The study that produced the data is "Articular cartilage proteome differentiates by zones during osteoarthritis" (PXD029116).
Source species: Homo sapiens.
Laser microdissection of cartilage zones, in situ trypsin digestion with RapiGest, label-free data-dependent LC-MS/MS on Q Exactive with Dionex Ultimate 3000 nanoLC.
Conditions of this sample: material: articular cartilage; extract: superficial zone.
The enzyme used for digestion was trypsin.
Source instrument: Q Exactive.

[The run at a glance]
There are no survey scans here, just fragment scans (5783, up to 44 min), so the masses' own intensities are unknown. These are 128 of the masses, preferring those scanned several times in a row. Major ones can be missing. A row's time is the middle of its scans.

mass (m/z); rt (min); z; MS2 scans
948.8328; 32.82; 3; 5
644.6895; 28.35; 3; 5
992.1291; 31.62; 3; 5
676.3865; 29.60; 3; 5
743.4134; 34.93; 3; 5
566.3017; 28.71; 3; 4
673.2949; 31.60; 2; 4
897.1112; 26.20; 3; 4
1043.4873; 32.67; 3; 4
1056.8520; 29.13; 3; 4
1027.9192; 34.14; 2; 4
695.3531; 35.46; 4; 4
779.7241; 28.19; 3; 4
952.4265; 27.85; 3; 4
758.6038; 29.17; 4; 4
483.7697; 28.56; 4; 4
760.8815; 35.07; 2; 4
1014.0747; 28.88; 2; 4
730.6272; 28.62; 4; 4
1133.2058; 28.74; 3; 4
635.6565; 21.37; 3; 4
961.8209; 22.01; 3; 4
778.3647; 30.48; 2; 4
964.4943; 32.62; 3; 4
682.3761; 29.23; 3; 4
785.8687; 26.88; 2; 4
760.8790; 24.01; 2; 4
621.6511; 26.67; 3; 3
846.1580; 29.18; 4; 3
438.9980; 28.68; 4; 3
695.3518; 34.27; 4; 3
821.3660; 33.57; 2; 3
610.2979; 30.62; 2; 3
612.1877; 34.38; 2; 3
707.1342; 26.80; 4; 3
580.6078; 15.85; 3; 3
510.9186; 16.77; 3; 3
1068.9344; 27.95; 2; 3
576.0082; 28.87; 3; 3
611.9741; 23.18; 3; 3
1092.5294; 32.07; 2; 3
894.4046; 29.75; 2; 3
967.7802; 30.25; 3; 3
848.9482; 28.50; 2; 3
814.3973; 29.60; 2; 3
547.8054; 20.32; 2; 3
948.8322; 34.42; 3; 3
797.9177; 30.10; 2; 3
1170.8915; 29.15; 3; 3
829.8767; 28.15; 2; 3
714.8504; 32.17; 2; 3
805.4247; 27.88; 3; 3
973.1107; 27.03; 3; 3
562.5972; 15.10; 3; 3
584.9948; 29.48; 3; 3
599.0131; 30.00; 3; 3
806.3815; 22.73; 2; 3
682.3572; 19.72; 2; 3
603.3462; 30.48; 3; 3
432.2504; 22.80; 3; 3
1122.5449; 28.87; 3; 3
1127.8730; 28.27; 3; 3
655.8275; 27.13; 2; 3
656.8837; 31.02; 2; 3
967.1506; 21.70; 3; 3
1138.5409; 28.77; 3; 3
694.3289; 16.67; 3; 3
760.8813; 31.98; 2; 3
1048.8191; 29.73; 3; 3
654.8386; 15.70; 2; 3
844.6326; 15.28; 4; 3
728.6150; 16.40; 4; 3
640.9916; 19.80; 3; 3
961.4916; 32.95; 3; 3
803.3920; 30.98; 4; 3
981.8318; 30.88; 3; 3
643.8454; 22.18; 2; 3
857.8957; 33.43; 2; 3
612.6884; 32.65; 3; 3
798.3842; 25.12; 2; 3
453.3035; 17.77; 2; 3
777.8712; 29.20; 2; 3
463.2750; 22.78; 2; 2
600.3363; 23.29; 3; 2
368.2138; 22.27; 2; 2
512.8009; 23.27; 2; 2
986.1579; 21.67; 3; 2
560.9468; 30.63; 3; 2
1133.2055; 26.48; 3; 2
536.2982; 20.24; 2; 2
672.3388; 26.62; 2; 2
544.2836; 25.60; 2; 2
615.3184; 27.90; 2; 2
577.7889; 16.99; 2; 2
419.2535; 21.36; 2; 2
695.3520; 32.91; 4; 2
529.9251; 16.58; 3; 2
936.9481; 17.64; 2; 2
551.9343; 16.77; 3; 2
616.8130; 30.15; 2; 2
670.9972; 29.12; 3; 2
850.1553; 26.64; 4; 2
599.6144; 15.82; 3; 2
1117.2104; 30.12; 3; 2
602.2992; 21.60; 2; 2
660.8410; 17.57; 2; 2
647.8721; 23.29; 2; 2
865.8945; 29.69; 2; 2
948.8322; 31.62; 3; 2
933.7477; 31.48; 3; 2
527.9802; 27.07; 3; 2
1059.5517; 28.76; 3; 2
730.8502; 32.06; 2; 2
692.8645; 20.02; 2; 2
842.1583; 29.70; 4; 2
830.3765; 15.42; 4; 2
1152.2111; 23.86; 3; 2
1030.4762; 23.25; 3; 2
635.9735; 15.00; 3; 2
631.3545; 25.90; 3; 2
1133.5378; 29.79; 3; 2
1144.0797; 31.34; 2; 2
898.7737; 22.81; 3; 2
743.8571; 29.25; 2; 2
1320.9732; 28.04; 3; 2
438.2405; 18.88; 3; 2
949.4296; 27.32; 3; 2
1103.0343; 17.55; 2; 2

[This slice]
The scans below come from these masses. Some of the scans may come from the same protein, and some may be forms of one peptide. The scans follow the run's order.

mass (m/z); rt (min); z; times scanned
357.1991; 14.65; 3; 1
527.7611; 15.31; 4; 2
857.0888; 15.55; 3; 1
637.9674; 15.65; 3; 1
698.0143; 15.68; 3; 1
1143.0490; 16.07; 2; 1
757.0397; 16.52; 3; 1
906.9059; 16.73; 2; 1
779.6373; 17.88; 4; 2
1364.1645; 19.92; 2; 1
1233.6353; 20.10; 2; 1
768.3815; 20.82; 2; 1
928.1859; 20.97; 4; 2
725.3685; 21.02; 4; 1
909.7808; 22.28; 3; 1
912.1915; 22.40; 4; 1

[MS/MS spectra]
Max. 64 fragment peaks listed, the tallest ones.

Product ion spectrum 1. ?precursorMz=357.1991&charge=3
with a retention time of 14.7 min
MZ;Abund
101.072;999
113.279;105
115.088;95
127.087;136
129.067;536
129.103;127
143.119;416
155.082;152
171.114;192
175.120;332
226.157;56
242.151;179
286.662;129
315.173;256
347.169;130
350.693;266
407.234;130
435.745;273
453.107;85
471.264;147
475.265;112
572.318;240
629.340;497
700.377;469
Fragment matches: 175.120 y1 +R; 347.169 y3 +GD; 475.265 y4 +K; 572.318 y5 +P; 286.662 y5^2+; 629.340 y6 +G; 315.173 y6^2+; 700.377 y7 +A; 350.693 y7^2+; 407.234 y8^2+ +I; 435.745 y9^2+ +G; 471.264 y10^2+ +A; 129.067 b2 +GA; 101.072 a2; 127.087 int. GP-CO; 143.119 int. GI-CO; 155.082 int. GP; 171.114 int. GI; 226.157 int. PK; 242.151 int. AGI
Suggested sequence: GAAGIAGPKGDR
Confidence in the match: 99%
Protein: Collagen alpha-1(II) chain (COL2A1, P02458)

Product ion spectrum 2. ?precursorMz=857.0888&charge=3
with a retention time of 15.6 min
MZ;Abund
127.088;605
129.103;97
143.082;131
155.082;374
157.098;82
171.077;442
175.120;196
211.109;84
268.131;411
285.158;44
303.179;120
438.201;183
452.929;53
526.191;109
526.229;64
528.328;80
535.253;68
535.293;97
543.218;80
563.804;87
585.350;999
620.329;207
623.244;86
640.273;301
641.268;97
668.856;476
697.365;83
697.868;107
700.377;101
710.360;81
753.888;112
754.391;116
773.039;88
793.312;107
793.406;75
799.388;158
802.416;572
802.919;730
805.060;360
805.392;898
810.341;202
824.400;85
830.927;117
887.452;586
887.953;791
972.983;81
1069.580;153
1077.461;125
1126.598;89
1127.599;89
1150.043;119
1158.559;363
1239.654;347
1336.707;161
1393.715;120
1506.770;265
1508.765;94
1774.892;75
Fragment matches: 175.120 y1 +R; 303.179 y3 +GA; 528.328 y5 +PK; 585.350 y6 +G; 700.377 y7 +D; 1069.580 y11; 535.293 y11^2+; 1126.598 y12 +G; 563.804 y12^2+; 1239.654 y13 +P[+15.9949]; 620.329 y13^2+; 1336.707 y14 +P; 668.856 y14^2+; 1393.715 y15 +G; 697.365 y15^2+; 1506.770 y16 +P[+15.9949]; 753.888 y16^2+; 802.416 y17^2+ +P; 830.927 y18^2+ +G; 887.452 y19^2+ +P[+15.9949]; 972.983 y21^2+ +GN; 1158.559 y25^2+; 805.060 y26^3+ +P; 157.098 b2 +VG; 793.406 y17-H2O^2+; 1150.043 y25-NH3^2+; 129.103 a2; 127.088 int. GP-CO; 143.082 int. P[+15.9949]G-CO; 155.082 int. GP; 171.077 int. P[+15.9949]G; 211.109 int. PP[+15.9949]; 268.131 int. GPP[+15.9949]; 438.201 int. P[+15.9949]GPP[+15.9949]G; 526.229 int. PP[+15.9949]GSNG; 535.253 int. P[+15.9949]GPP[+15.9949]GP; 543.218 int. P[+15.9949]GSNGN; 697.868 y15^2+ 13C; 754.391 y16^2+ 13C; 802.919 y17^2+ 13C; 805.392 y26^3+ 13C; 887.953 y19^2+ 13C; 1127.599 y12 13C
Suggested sequence: VGPP[+15.9949]GSNGNP[+15.9949]GPP[+15.9949]GPP[+15.9949]GPSGKDGPKGAR
Confidence in the match: 70%
Protein: Collagen alpha-1(II) chain (COL2A1, P02458), if the peptide is right

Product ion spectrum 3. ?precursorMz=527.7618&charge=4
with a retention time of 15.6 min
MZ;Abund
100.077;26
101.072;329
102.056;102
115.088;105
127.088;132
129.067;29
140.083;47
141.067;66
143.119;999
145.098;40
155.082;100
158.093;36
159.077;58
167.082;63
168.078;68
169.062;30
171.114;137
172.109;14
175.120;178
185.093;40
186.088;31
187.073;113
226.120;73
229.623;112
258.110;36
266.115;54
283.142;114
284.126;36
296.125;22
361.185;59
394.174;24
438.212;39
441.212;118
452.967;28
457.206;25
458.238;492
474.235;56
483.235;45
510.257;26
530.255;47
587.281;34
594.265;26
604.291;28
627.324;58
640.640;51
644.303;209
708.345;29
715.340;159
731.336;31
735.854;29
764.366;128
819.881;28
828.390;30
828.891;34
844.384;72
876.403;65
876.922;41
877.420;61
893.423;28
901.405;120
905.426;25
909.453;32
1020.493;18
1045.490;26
Fragment matches: 175.120 y1 +R; 361.185 y3 +GE; 458.238 y4 +P; 229.623 y4^2+; 587.281 y5 +E; 644.303 y6 +G; 715.340 y7 +A; 844.384 y8 +E; 901.405 y9 +G; 735.854 y14^2+; 764.366 y15^2+ +G; 828.390 y16^2+ +Q; 876.922 y17^2+ +P; 905.426 y18^2+ +G; 171.114 b2 +GI; 158.093 y1-NH3; 441.212 y4-NH3; 819.881 y16-NH3^2+; 143.119 a2; 127.088 int. GP-CO; 129.067 int. AG; 155.082 int. GP; 159.077 int. GE-CO; 169.062 int. GE-H2O; 186.088 int. QG; 187.073 int. GE; 226.120 int. PQ; 258.110 int. GEA; 266.115 int. GEP-H2O; 283.142 int. QGP; 284.126 int. GEP; 627.324 int. P[+15.9949]RGDKG; 101.072 immonium Q; 102.056 immonium E; 828.891 y16^2+ 13C; 877.420 y17^2+ 13C
Suggested sequence: GIQGPQGP[+15.9949]RGDKGEAGEPGER
Confidence in the match: 65%
Protein: Collagen alpha-1(II) chain (COL2A1, P02458), if the peptide is right

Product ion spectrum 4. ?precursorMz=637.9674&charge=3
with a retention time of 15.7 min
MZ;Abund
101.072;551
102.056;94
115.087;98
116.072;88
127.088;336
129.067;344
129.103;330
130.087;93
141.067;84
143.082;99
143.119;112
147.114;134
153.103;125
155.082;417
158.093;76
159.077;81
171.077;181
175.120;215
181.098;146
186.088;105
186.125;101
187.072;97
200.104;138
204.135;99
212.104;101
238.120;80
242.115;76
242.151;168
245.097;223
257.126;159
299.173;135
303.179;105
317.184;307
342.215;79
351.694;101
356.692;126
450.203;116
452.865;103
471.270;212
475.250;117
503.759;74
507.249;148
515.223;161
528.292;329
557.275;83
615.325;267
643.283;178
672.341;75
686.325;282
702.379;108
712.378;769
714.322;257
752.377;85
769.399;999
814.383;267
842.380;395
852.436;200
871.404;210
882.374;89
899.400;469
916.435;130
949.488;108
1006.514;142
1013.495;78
Fragment matches: 175.120 y1 +R; 303.179 y3 +GA; 471.270 y5 +PA; 528.292 y6 +G; 615.325 y7 +S; 712.378 y8 +P; 356.692 y8^2+; 769.399 y9 +G; 916.435 y10 +M[+15.9949]; 1013.495 y11 +P; 507.249 y11^2+; 515.223 b5; 643.283 b7 +AG; 714.322 b8 +A; 842.380 b9 +Q; 899.400 b10 +G; 450.203 b10^2+; 158.093 y1-NH3; 752.377 y9-NH3; 852.436 y10-CH4SO; 949.488 y11-CH4SO; 475.250 y11-CH4SO^2+; 1006.514 y12-CH4SO; 882.374 b10-NH3; 686.325 a8; 814.383 a9; 871.404 a10; 127.088 int. GP-CO; 129.067 int. AG; 155.082 int. GP; 159.077 int. GE-CO; 186.088 int. QG; 187.072 int. GE; 200.104 int. AQ; 242.115 int. GPS; 245.097 int. PM[+15.9949]; 257.126 int. GAQ; 101.072 immonium Q; 102.056 immonium E
Suggested sequence: GDRGEAGAQGPM[+15.9949]GPSGPAGAR
Confidence in the match: 85%
Alternative assignments: GDRGEAGAQGP[+15.9949]MGPSGPAGAR, probability 15%
The peaks do not settle the modification site.
Protein: Collagen alpha-1(II) chain (COL2A1, P02458)

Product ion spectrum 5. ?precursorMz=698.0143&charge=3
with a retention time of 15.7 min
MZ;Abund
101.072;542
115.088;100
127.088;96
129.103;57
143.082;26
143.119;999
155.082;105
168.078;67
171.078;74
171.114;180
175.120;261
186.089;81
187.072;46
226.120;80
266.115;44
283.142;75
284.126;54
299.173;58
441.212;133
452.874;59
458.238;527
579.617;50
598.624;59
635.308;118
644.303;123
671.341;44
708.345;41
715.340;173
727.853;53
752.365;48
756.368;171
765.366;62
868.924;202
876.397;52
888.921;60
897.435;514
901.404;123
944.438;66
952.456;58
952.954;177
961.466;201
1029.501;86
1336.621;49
Fragment matches: 175.120 y1 +R; 458.238 y4 +PGE; 644.303 y6 +GE; 715.340 y7 +A; 901.404 y9 +GE; 1029.501 y10 +K; 727.853 y14^2+; 756.368 y15^2+ +G; 868.924 y17^2+ +PQ; 897.435 y18^2+ +G; 598.624 y18^3+; 961.466 y19^2+ +Q; 171.114 b2 +GI; 299.173 b3 +Q; 441.212 y4-NH3; 888.921 y18-NH3^2+; 952.456 y19-H2O^2+; 952.954 y19-NH3^2+; 143.119 a2; 127.088 int. GP-CO; 155.082 int. GP; 186.089 int. QG; 187.072 int. GE; 226.120 int. PQ; 266.115 int. GEP-H2O; 283.142 int. QGP; 284.126 int. GEP; 101.072 immonium Q
Suggested sequence: GIQGPQGPRGDKGEAGEPGER
Confidence in the match: 99%
Protein: Collagen alpha-1(II) chain (COL2A1, P02458)

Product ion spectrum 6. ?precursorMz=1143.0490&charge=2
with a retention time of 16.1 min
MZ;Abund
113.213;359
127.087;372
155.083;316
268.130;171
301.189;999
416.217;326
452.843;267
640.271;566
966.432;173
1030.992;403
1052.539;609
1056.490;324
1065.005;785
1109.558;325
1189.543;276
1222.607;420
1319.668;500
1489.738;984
Fragment matches: 301.189 y3 +GPK; 416.217 y4 +D; 1052.539 y11; 1109.558 y12 +G; 1222.607 y13 +P[+15.9949]; 1319.668 y14 +P; 1489.738 y16 +P[+15.9949]G; 1065.005 y23^2+; 966.432 b11; 1056.490 y23-NH3^2+; 127.087 int. GP-CO; 155.083 int. GP; 268.130 int. GPP[+15.9949]
Suggested sequence: VGPP[+15.9949]GSNGNP[+15.9949]GPP[+15.9949]GPP[+15.9949]GPSGKDGPK
Confidence in the match: 30%
Protein: Collagen alpha-1(II) chain (COL2A1, P02458), if the peptide is right

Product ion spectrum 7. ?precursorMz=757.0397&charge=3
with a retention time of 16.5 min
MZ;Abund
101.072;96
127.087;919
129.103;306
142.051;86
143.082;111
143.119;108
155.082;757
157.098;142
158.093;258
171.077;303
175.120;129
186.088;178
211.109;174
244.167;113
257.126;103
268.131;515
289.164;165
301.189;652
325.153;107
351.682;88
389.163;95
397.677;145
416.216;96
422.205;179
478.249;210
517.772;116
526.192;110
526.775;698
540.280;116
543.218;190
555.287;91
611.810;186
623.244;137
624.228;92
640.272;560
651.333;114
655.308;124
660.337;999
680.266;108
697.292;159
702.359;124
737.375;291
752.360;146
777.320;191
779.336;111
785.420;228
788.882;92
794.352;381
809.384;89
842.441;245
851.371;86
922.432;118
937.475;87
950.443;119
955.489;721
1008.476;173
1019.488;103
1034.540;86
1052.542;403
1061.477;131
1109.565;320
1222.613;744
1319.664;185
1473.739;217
Fragment matches: 244.167 y2 +PK; 301.189 y3 +G; 416.216 y4 +D; 785.420 y8; 842.441 y9 +G; 955.489 y10 +P[+15.9949]; 478.249 y10^2+; 1052.542 y11 +P; 526.775 y11^2+; 1109.565 y12 +G; 555.287 y12^2+; 1222.613 y13 +P[+15.9949]; 611.810 y13^2+; 1319.664 y14 +P; 660.337 y14^2+; 1473.739 y16 +PG; 737.375 y16^2+; 1008.476 y22^2+; 157.098 b2 +VG; 950.443 b11; 937.475 y10-H2O; 1034.540 y11-H2O; 517.772 y11-H2O^2+; 651.333 y14-H2O^2+; 779.336 b9-NH3; 129.103 a2; 127.087 int. GP-CO; 143.082 int. P[+15.9949]G-CO; 155.082 int. GP; 171.077 int. P[+15.9949]G; 211.109 int. PP[+15.9949]; 268.131 int. GPP[+15.9949]; 325.153 int. GPP[+15.9949]G; 422.205 int. PGPP[+15.9949]G; 540.280 int. P[+15.9949]GPSGK; 543.218 int. P[+15.9949]GSNGN
Suggested sequence: VGPP[+15.9949]GSNGNPGPP[+15.9949]GPP[+15.9949]GPSGKDGPK
Confidence in the match: 65%
Protein: Collagen alpha-1(II) chain (COL2A1, P02458), if the peptide is right

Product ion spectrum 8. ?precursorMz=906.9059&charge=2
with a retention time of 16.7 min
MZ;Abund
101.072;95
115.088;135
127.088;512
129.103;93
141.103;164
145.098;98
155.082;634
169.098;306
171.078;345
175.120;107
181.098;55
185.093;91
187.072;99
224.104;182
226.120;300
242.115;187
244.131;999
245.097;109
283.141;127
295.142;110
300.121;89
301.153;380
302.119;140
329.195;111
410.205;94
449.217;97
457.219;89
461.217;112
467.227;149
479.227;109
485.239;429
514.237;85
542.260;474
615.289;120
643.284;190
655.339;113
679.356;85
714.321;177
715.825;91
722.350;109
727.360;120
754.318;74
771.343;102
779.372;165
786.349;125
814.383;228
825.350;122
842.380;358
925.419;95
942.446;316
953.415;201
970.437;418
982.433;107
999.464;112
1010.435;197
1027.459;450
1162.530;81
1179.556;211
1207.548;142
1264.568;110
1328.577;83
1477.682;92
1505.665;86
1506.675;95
Fragment matches: 244.131 y3 +PAG; 301.153 y4 +G; 485.239 y6 +PS; 542.260 y7 +G; 786.349 y9 +PM[+15.9949]; 457.219 b4; 514.237 b5 +G; 643.284 b6 +E; 714.321 b7 +A; 771.343 b8 +G; 842.380 b9 +A; 970.437 b10 +Q; 1027.459 b11 +G; 1328.577 b14 +PM[+15.9949]G; 226.120 y3-H2O; 283.141 y4-H2O; 467.227 y6-H2O; 722.350 y9-CH4SO; 779.372 y10-CH4SO; 754.318 b8-NH3; 825.350 b9-NH3; 953.415 b10-NH3; 1010.435 b11-NH3; 1207.548 b13-CH4SO; 1264.568 b14-CH4SO; 101.072 a1; 615.289 a6; 814.383 a9; 942.446 a10; 999.464 a11; 127.088 int. GP-CO; 141.103 int. PA-CO; 155.082 int. GP; 169.098 int. PA; 185.093 int. PS; 187.072 int. GE; 224.104 int. GPS-H2O; 242.115 int. GPS; 245.097 int. PM[+15.9949]; 302.119 int. GPM[+15.9949]; 410.205 int. PSGPA
Suggested sequence: QGDRGEAGAQGPM[+15.9949]GPSGPAG
Confidence in the match: 65%
Alternative assignments: QGDRGEAGAQGP[+15.9949]MGPSGPAG, probability 35%
The peaks do not settle the modification site.
Protein: Collagen alpha-1(II) chain (COL2A1, P02458)

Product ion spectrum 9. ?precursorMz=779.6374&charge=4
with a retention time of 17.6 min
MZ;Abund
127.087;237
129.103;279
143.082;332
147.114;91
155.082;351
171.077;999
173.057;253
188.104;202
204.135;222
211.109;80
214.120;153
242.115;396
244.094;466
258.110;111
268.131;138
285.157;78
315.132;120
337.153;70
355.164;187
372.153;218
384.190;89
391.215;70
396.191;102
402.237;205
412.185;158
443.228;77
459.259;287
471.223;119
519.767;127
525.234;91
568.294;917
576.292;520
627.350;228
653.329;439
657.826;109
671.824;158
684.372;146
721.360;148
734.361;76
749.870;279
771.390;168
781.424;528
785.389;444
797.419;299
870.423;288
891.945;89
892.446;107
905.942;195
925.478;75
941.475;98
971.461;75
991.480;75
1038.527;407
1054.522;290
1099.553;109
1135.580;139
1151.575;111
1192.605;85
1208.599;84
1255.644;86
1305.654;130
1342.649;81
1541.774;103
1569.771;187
Fragment matches: 147.114 y1 +K; 204.135 y2 +G; 402.237 y4 +PT; 459.259 y5 +G; 627.350 y7 +PA; 684.372 y8 +G; 781.424 y9 +P; 391.215 y9^2+; 925.478 y11 +GS; 1038.527 y12 +P[+15.9949]; 519.767 y12^2+; 1135.580 y13 +P; 568.294 y13^2+; 1192.605 y14 +G; 1305.654 y15 +P[+15.9949]; 653.329 y15^2+; 173.057 b2 +DG; 244.094 b3 +A; 315.132 b4 +A; 372.153 b5 +G; 471.223 b6 +V; 1342.649 b15; 671.824 b15^2+; 721.360 b16^2+ +V; 749.870 b17^2+ +G; 1569.771 b18 +A; 785.389 b18^2+; 870.423 b20^2+ +P[+15.9949]G; 905.942 b21^2+ +A; 971.461 b34^3+; 129.103 y1-H2O; 443.228 a6; 1541.774 a18; 127.087 int. GP-CO; 143.082 int. AA; 155.082 int. GP; 171.077 int. P[+15.9949]G; 211.109 int. PP[+15.9949]; 242.115 int. GAP[+15.9949]; 258.110 int. P[+15.9949]GS; 268.131 int. P[+15.9949]GP; 285.157 int. GAVG; 355.164 int. P[+15.9949]GAP[+15.9949]; 412.185 int. P[+15.9949]GAP[+15.9949]G; 525.234 int. P[+15.9949]GPP[+15.9949]GS
Suggested sequence: DGAAGVKGDRGETGAVGAP[+15.9949]GAP[+15.9949]GPP[+15.9949]GSPGPAGPTGK
Confidence in the match: 65%
Protein: Collagen alpha-1(II) chain (COL2A1, P02458), if the peptide is right

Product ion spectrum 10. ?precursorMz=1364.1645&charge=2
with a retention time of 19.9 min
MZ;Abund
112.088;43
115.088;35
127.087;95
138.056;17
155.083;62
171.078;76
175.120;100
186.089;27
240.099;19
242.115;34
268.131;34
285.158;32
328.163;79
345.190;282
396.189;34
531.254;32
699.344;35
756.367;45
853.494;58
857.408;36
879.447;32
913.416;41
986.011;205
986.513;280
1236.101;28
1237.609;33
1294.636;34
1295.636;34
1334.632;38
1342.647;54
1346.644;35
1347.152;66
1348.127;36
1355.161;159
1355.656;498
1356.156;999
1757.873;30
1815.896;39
Fragment matches: 175.120 y1 +R; 345.190 y3 +P[+15.9949]G; 531.254 y5 +GE; 699.344 y7 +PA; 756.367 y8 +G; 857.408 y9 +T; 1237.609 y13; 1294.636 y14 +G; 1757.873 y19; 879.447 y19^2+; 986.011 y21^2+ +RG; 1236.101 y27^2+; 186.089 b2 +QG; 913.416 b10; 1334.632 b15; 328.163 y3-NH3; 240.099 b3-NH3; 1355.161 parent-H2O^2+; 1355.656 parent-NH3^2+; 127.087 int. GP-CO; 155.083 int. GP; 171.078 int. P[+15.9949]G; 242.115 int. GAP[+15.9949]; 268.131 int. GPP[+15.9949]; 112.088 immonium R-NH3; 986.513 y21^2+ 13C; 1295.636 y14 13C; 1356.156 parent-NH3^2+ 13C
Suggested sequence: QGAP[+15.9949]GASGDRGPP[+15.9949]GPVGPP[+15.9949]GLTGPAGEP[+15.9949]GR
Confidence in the match: 35%
Protein: Collagen alpha-1(II) chain (COL2A1, P02458), if the peptide is right

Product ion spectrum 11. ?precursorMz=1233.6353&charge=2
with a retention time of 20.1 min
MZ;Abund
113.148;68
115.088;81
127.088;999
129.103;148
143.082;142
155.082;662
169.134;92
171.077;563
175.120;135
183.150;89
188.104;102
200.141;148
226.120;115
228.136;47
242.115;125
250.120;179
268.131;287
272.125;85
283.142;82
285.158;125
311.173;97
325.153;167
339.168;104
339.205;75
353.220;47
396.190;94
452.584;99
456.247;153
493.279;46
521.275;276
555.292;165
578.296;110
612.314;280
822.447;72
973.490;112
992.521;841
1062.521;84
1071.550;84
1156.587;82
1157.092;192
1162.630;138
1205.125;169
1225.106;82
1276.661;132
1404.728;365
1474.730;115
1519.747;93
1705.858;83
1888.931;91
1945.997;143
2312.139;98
Fragment matches: 175.120 y1 +R; 555.292 y5; 612.314 y6 +G; 822.447 y8 +PI; 992.521 y10 +P[+15.9949]G; 1162.630 y12 +GI; 1276.661 y13 +N; 1404.728 y15 +GA; 1519.747 y16 +D; 1888.931 y20; 1945.997 y21 +G; 973.490 y21^2+; 1071.550 y23^2+ +PV; 2312.139 y25 +P[+15.9949]G; 1156.587 y25^2+; 1205.125 y26^2+ +P; 155.082 b2 +GP; 268.131 b3 +P[+15.9949]; 325.153 b4 +G; 521.275 b6 +PV; 578.296 b7 +G; 1062.521 b12; 1474.730 b17; 250.120 b3-H2O; 127.088 a2; 493.279 a6; 1225.106 parent-NH3^2+; 143.082 int. P[+15.9949]G-CO; 171.077 int. P[+15.9949]G; 242.115 int. GPS; 285.158 int. NGI; 311.173 int. GPVG; 1157.092 y25^2+ 13C
Suggested sequence: GPP[+15.9949]GPVGPSGKDGANGIP[+15.9949]GPIGP[+15.9949]P[+15.9949]GPR
Confidence in the match: 35%
Alternative assignments: GPP[+15.9949]GPVGPSGKDGANGIP[+15.9949]GPIGPP[+15.9949]GP[+15.9949]R, probability 35%
The peaks do not settle the modification site.
Protein: Collagen alpha-1(II) chain (COL2A1, P02458), if the peptide is right

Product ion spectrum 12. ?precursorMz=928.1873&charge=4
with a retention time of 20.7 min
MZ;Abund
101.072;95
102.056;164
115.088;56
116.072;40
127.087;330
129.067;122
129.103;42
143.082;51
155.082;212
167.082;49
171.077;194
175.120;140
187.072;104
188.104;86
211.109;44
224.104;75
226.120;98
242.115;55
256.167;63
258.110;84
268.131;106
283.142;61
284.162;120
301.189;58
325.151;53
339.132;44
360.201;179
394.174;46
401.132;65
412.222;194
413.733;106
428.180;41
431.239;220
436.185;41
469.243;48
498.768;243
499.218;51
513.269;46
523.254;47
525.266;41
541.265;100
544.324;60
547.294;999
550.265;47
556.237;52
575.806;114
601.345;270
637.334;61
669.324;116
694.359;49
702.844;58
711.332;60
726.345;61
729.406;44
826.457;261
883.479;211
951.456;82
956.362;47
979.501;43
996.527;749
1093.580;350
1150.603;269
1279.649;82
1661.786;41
Fragment matches: 175.120 y1 +R; 360.201 y3 +GQ; 431.239 y4 +A; 544.324 y5 +L; 601.345 y6 +G; 729.406 y7 +Q; 826.457 y8 +P; 413.733 y8^2+; 883.479 y9 +G; 996.527 y10 +P[+15.9949]; 498.768 y10^2+; 1093.580 y11 +P; 547.294 y11^2+; 1150.603 y12 +G; 575.806 y12^2+; 1279.649 y13 +E; 129.067 b2 +AG; 258.110 b3 +E; 428.180 b5 +P[+15.9949]G; 541.265 b6 +L; 669.324 b7 +Q; 726.345 b8 +G; 951.456 b11 +PAG; 1661.786 b18; 979.501 y10-NH3; 523.254 b6-H2O; 101.072 a2; 513.269 a6; 127.087 int. GP-CO; 143.082 int. P[+15.9949]G-CO; 155.082 int. GP; 171.077 int. P[+15.9949]G; 187.072 int. GE; 211.109 int. PP[+15.9949]; 224.104 int. GPS-H2O; 226.120 int. PQ; 242.115 int. GPS; 268.131 int. GPP[+15.9949]; 283.142 int. QGP; 284.162 int. P[+15.9949]GL; 325.151 int. GPP[+15.9949]G; 401.132 int. P[+15.9949]GDD; 412.222 int. P[+15.9949]GLQ; 469.243 int. P[+15.9949]GLQG; 499.218 int. PSGAEG; 525.266 int. PP[+15.9949]GEK; 550.265 int. PP[+15.9949]GPQG; 102.056 immonium E
Suggested sequence: AGEP[+15.9949]GLQGPAGPP[+15.9949]GEKGEP[+15.9949]GDDGPSGAEGPP[+15.9949]GPQGLAGQR
Confidence in the match: 65%
Protein: Collagen alpha-1(II) chain (COL2A1, P02458), if the peptide is right

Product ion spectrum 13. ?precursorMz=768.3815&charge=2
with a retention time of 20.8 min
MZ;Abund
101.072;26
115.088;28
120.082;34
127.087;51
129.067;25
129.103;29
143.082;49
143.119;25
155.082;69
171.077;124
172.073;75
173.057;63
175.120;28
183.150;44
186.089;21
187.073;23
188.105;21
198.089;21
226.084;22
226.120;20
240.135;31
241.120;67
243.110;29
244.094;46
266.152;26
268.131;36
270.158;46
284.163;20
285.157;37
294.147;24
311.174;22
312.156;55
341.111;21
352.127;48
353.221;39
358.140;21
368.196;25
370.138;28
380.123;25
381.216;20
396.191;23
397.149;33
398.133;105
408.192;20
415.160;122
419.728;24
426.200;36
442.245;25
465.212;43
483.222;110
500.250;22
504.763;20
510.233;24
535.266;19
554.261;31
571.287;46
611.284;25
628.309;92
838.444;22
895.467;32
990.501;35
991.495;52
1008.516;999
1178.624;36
Fragment matches: 175.120 y1 +R; 571.287 y5; 628.309 y6 +G; 838.444 y8 +PI; 419.728 y8^2+; 895.467 y9 +G; 1008.516 y10 +P[+15.9949]; 504.763 y10^2+; 1178.624 y12 +GI; 173.057 b2 +DG; 244.094 b3 +A; 358.140 b4 +N; 415.160 b5 +G; 270.158 y2-H2O; 554.261 y5-NH3; 611.284 y6-NH3; 991.495 y10-NH3; 226.084 b3-H2O; 341.111 b4-NH3; 397.149 b5-H2O; 398.133 b5-NH3; 510.233 b6-H2O; 101.072 int. GA-CO; 127.087 int. GP-CO; 129.067 int. GA; 143.082 int. P[+15.9949]G-CO; 155.082 int. GP; 171.077 int. P[+15.9949]G; 172.073 int. NG; 186.089 int. AN; 243.110 int. GAN; 268.131 int. P[+15.9949]GP; 284.163 int. GIP[+15.9949]; 285.157 int. NGI; 381.216 int. IP[+15.9949]GP
Suggested sequence: DGANGIP[+15.9949]GPIGP[+15.9949]P[+15.9949]GP[+15.9949]R
Confidence in the match: 75%
Protein: Collagen alpha-1(II) chain (COL2A1, P02458), if the peptide is right

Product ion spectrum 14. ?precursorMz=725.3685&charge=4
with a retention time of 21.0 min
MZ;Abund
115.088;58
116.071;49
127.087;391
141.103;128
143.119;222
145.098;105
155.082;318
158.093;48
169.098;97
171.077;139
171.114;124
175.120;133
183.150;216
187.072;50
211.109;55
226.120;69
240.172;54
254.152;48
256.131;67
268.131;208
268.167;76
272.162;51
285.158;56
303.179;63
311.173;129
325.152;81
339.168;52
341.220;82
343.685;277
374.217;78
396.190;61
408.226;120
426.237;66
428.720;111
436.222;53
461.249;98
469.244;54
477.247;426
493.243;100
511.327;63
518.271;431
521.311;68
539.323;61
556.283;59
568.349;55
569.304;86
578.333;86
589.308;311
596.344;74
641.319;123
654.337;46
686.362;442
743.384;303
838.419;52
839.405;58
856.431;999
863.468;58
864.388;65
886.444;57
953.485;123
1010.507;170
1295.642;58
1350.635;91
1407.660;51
Fragment matches: 175.120 y1 +R; 303.179 y3 +GA; 374.217 y4 +A; 461.249 y5 +S; 518.271 y6 +G; 589.308 y7 +A; 686.362 y8 +P; 343.685 y8^2+; 743.384 y9 +G; 856.431 y10 +P[+15.9949]; 428.720 y10^2+; 953.485 y11 +P; 477.247 y11^2+; 1010.507 y12 +G; 1295.642 y15 +GEV; 171.114 b2 +GL; 272.162 b3 +T; 426.237 b5 +GP; 539.323 b6 +I; 596.344 b7 +G; 863.468 b10 +PP[+15.9949]G; 158.093 y1-NH3; 838.419 y10-H2O; 839.405 y10-NH3; 254.152 b3-H2O; 311.173 b4-H2O; 408.226 b5-H2O; 521.311 b6-H2O; 578.333 b7-H2O; 886.444 b20-H2O^2+; 143.119 a2; 511.327 a6; 568.349 a7; 127.087 int. GP-CO; 141.103 int. PA-CO; 155.082 int. GP; 169.098 int. PA; 171.077 int. P[+15.9949]G; 187.072 int. GE; 211.109 int. PP[+15.9949]; 226.120 int. GPA; 256.131 int. TGP; 268.131 int. GPP[+15.9949]; 268.167 int. GPI; 325.152 int. GPP[+15.9949]G; 339.168 int. P[+15.9949]GPA; 396.190 int. P[+15.9949]GPAG; 436.222 int. PP[+15.9949]GPA; 493.243 int. PP[+15.9949]GPAG
Suggested sequence: GLTGPIGPP[+15.9949]GP[+15.9949]AGANGEKGEVGPP[+15.9949]GPAGSAGAR
Confidence in the match: 55%
Alternative assignments: GLTGPIGP[+15.9949]P[+15.9949]GPAGANGEKGEVGPP[+15.9949]GPAGSAGAR, probability 10%
The peaks do not settle the modification site.
Protein: Collagen alpha-1(II) chain (COL2A1, P02458), if the peptide is right

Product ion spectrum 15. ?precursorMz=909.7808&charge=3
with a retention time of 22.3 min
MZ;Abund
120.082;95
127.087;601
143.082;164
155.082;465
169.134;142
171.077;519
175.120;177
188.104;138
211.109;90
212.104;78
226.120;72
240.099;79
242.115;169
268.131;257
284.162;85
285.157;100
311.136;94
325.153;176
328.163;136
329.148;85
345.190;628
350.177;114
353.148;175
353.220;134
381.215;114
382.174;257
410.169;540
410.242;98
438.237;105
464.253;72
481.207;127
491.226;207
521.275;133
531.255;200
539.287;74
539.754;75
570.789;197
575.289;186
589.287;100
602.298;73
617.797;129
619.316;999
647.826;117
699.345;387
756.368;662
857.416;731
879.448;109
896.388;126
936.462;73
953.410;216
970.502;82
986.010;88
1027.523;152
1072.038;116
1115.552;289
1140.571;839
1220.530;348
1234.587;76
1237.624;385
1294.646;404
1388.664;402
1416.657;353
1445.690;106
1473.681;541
Fragment matches: 175.120 y1 +R; 345.190 y3 +P[+15.9949]G; 531.255 y5 +GE; 602.298 y6 +A; 699.345 y7 +P; 350.177 y7^2+; 756.368 y8 +G; 857.416 y9 +T; 970.502 y10 +L; 1027.523 y11 +G; 1140.571 y12 +P[+15.9949]; 570.789 y12^2+; 1237.624 y13 +P; 619.316 y13^2+; 1294.646 y14 +G; 647.826 y14^2+; 879.448 y19^2+; 986.010 y21^2+ +RG; 1072.038 y23^2+ +GD; 1115.552 y24^2+ +S; 328.163 y3-NH3; 240.099 b3-NH3; 353.148 b4-NH3; 410.169 b5-NH3; 481.207 b6-NH3; 896.388 b10-NH3; 953.410 b11-NH3; 1220.530 b14-NH3; 1416.657 b16-NH3; 1473.681 b17-NH3; 127.087 int. GP-CO; 143.082 int. P[+15.9949]G-CO; 155.082 int. GP; 171.077 int. P[+15.9949]G; 211.109 int. PP[+15.9949]; 226.120 int. GPA; 242.115 int. GAP[+15.9949]; 268.131 int. GPP[+15.9949]; 284.162 int. P[+15.9949]GL; 325.153 int. GPP[+15.9949]G; 329.148 int. P[+15.9949]GAS; 381.215 int. PP[+15.9949]GL; 464.253 int. PP[+15.9949]GPV; 521.275 int. PP[+15.9949]GPVG; 539.287 int. PP[+15.9949]GLTG
Suggested sequence: QGAP[+15.9949]GASGDRGPP[+15.9949]GPVGPP[+15.9949]GLTGPAGEP[+15.9949]GR
Confidence in the match: 65%
Protein: Collagen alpha-1(II) chain (COL2A1, P02458), if the peptide is right

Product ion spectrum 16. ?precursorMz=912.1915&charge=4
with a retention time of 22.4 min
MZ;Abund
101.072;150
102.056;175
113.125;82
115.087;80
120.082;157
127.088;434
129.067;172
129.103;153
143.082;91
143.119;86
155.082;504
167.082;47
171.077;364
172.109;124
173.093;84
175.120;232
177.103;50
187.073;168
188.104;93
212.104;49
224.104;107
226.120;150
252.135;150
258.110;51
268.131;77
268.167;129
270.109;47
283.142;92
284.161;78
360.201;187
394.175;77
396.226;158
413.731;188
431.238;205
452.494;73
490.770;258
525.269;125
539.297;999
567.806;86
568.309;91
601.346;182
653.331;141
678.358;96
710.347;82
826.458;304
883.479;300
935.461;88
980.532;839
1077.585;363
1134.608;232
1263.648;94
Fragment matches: 175.120 y1 +R; 360.201 y3 +GQ; 431.238 y4 +A; 601.346 y6 +GL; 826.458 y8 +PQ; 413.731 y8^2+; 883.479 y9 +G; 980.532 y10 +P; 490.770 y10^2+; 1077.585 y11 +P; 539.297 y11^2+; 1134.608 y12 +G; 567.806 y12^2+; 1263.648 y13 +E; 129.067 b2 +AG; 258.110 b3 +E; 525.269 b6 +PGL; 653.331 b7 +Q; 710.347 b8 +G; 935.461 b11 +PAG; 394.175 b5-H2O; 101.072 a2; 127.088 int. PG-CO; 155.082 int. PG; 187.073 int. GE; 226.120 int. PQ; 252.135 int. GPP; 268.167 int. PGL; 270.109 int. PGD; 283.142 int. QGP; 396.226 int. PGLQ; 102.056 immonium E; 568.309 y12^2+ 13C
Suggested sequence: AGEPGLQGPAGPPGEKGEPGDDGPSGAEGPPGPQGLAGQR
Confidence in the match: 90%
Protein: Collagen alpha-1(II) chain (COL2A1, P02458)

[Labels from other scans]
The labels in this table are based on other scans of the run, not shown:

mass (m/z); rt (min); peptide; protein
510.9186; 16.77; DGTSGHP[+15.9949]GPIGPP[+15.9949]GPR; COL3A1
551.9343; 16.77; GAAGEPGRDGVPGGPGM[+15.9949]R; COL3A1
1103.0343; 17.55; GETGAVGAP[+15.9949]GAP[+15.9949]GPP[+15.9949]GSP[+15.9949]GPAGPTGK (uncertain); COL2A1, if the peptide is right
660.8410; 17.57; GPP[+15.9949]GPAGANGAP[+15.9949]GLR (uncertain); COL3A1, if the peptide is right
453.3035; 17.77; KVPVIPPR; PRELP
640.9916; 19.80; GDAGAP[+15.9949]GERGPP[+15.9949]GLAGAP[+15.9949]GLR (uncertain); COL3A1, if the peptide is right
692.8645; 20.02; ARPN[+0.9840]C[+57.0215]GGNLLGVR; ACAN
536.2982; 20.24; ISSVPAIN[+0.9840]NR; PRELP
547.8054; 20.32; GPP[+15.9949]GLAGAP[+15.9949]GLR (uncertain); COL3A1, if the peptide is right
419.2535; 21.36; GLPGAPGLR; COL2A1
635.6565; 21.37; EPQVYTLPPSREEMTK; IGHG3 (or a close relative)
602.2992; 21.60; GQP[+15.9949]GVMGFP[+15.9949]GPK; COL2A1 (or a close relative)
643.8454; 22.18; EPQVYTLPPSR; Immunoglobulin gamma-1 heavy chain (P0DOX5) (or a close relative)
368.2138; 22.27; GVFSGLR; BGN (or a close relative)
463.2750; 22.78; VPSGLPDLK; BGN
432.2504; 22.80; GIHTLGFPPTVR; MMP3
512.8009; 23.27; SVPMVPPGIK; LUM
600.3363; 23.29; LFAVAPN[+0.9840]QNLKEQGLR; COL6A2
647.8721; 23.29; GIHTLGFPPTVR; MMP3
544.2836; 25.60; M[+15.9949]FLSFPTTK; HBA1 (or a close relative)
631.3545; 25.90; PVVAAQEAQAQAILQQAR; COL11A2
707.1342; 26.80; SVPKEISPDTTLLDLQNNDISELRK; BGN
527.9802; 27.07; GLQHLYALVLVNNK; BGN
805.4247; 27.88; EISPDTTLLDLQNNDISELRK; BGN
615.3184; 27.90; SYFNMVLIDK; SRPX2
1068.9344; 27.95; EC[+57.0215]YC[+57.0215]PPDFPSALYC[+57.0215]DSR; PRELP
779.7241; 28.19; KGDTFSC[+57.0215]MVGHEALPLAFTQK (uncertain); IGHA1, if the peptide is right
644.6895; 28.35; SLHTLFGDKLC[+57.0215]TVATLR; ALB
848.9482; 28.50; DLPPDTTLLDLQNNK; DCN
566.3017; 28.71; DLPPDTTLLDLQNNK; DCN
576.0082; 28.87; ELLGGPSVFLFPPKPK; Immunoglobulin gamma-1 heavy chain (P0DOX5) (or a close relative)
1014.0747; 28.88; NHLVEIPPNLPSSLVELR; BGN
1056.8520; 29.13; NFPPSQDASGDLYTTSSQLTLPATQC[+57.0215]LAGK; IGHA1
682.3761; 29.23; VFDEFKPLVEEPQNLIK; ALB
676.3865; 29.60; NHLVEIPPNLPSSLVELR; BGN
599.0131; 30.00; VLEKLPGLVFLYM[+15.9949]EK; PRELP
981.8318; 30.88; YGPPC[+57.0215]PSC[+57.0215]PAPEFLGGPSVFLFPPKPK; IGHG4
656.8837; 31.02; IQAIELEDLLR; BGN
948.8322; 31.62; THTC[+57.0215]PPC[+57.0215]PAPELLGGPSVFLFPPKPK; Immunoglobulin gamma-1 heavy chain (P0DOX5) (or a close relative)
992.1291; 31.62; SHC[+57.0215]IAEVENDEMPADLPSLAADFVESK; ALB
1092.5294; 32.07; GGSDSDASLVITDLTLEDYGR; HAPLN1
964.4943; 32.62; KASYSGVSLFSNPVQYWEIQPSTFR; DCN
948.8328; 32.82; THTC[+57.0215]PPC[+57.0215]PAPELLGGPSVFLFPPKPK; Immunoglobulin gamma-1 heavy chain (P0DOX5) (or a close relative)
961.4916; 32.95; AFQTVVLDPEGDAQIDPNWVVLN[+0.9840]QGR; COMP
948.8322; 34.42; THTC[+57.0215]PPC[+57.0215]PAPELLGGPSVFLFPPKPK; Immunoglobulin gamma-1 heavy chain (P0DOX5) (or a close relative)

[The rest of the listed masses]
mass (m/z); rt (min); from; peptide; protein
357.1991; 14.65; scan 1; GAAGIAGPKGDR; COL2A1
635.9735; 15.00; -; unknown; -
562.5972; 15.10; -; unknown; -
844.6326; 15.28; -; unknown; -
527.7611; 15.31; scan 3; GIQGPQGP[+15.9949]RGDKGEAGEPGER (uncertain); COL2A1, if the peptide is right
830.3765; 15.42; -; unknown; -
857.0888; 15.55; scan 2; VGPP[+15.9949]GSNGNP[+15.9949]GPP[+15.9949]GPP[+15.9949]GPSGKDGPKGAR (uncertain); COL2A1, if the peptide is right
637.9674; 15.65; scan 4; GDRGEAGAQGPM[+15.9949]GPSGPAGAR (site uncertain); COL2A1
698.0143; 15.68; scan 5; GIQGPQGPRGDKGEAGEPGER; COL2A1
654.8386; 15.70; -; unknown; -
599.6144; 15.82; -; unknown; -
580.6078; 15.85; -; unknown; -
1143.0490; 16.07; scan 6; VGPP[+15.9949]GSNGNP[+15.9949]GPP[+15.9949]GPP[+15.9949]GPSGKDGPK (only a guess); COL2A1, if the peptide is right
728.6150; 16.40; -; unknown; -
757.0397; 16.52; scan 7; VGPP[+15.9949]GSNGNPGPP[+15.9949]GPP[+15.9949]GPSGKDGPK (uncertain); COL2A1, if the peptide is right
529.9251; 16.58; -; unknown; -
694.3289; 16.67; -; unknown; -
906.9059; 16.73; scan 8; QGDRGEAGAQGPM[+15.9949]GPSGPAG (site uncertain); COL2A1
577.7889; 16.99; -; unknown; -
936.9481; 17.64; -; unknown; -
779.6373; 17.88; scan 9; DGAAGVKGDRGETGAVGAP[+15.9949]GAP[+15.9949]GPP[+15.9949]GSPGPAGPTGK (uncertain); COL2A1, if the peptide is right
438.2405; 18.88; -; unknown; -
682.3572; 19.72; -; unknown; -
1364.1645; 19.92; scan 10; QGAP[+15.9949]GASGDRGPP[+15.9949]GPVGPP[+15.9949]GLTGPAGEP[+15.9949]GR (only a guess); COL2A1, if the peptide is right
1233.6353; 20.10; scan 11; GPP[+15.9949]GPVGPSGKDGANGIP[+15.9949]GPIGP[+15.9949]P[+15.9949]GPR (only a guess); COL2A1, if the peptide is right
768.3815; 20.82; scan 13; DGANGIP[+15.9949]GPIGP[+15.9949]P[+15.9949]GP[+15.9949]R (uncertain); COL2A1, if the peptide is right
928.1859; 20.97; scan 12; AGEP[+15.9949]GLQGPAGPP[+15.9949]GEKGEP[+15.9949]GDDGPSGAEGPP[+15.9949]GPQGLAGQR (uncertain); COL2A1, if the peptide is right
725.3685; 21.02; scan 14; GLTGPIGPP[+15.9949]GP[+15.9949]AGANGEKGEVGPP[+15.9949]GPAGSAGAR (uncertain); COL2A1, if the peptide is right
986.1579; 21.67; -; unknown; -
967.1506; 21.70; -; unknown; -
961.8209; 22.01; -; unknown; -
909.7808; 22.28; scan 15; QGAP[+15.9949]GASGDRGPP[+15.9949]GPVGPP[+15.9949]GLTGPAGEP[+15.9949]GR (uncertain); COL2A1, if the peptide is right
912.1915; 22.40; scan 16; AGEPGLQGPAGPPGEKGEPGDDGPSGAEGPPGPQGLAGQR; COL2A1
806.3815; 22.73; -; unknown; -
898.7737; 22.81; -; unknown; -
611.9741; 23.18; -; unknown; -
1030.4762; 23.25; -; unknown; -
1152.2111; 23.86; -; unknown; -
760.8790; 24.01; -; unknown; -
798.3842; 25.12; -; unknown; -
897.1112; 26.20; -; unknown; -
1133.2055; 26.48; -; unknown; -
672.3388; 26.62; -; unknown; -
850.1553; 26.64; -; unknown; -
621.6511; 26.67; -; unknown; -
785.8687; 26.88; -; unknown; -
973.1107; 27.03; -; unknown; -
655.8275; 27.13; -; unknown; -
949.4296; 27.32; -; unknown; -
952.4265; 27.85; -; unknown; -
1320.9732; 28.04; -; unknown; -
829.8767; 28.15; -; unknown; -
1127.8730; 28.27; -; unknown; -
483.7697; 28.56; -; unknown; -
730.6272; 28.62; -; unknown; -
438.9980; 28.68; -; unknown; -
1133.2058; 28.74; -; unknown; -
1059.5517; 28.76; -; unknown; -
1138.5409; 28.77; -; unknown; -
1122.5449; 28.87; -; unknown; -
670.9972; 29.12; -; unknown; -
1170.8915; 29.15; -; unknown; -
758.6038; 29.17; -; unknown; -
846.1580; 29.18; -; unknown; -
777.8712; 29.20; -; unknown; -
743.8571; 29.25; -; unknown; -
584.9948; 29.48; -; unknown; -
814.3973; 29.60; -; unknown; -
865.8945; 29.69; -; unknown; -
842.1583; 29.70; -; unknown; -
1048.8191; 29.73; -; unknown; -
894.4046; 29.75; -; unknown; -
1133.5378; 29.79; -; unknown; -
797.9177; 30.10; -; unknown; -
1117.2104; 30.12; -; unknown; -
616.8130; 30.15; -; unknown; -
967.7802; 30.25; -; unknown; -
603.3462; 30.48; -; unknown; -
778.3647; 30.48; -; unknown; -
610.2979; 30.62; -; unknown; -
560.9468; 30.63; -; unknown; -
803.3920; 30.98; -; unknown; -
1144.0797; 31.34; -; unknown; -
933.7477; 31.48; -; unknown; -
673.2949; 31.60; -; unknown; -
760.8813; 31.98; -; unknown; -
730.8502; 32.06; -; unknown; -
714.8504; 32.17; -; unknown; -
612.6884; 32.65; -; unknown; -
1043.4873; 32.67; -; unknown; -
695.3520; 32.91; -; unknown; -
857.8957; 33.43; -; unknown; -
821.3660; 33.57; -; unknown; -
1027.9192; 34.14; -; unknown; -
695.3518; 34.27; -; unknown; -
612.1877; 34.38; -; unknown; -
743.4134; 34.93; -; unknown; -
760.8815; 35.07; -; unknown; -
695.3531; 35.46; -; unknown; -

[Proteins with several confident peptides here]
- Scans 1, 4, 5, 8 and 16: 5 peptides of Collagen alpha-1(II) chain (COL2A1, P02458). These scans cover residues 756-767, 941-980 and 1085-1127 of its 1487 residues. Scans 2, 3, 6, 7, 9, 10, 11, 12, 13, 14 and 15 may belong here too.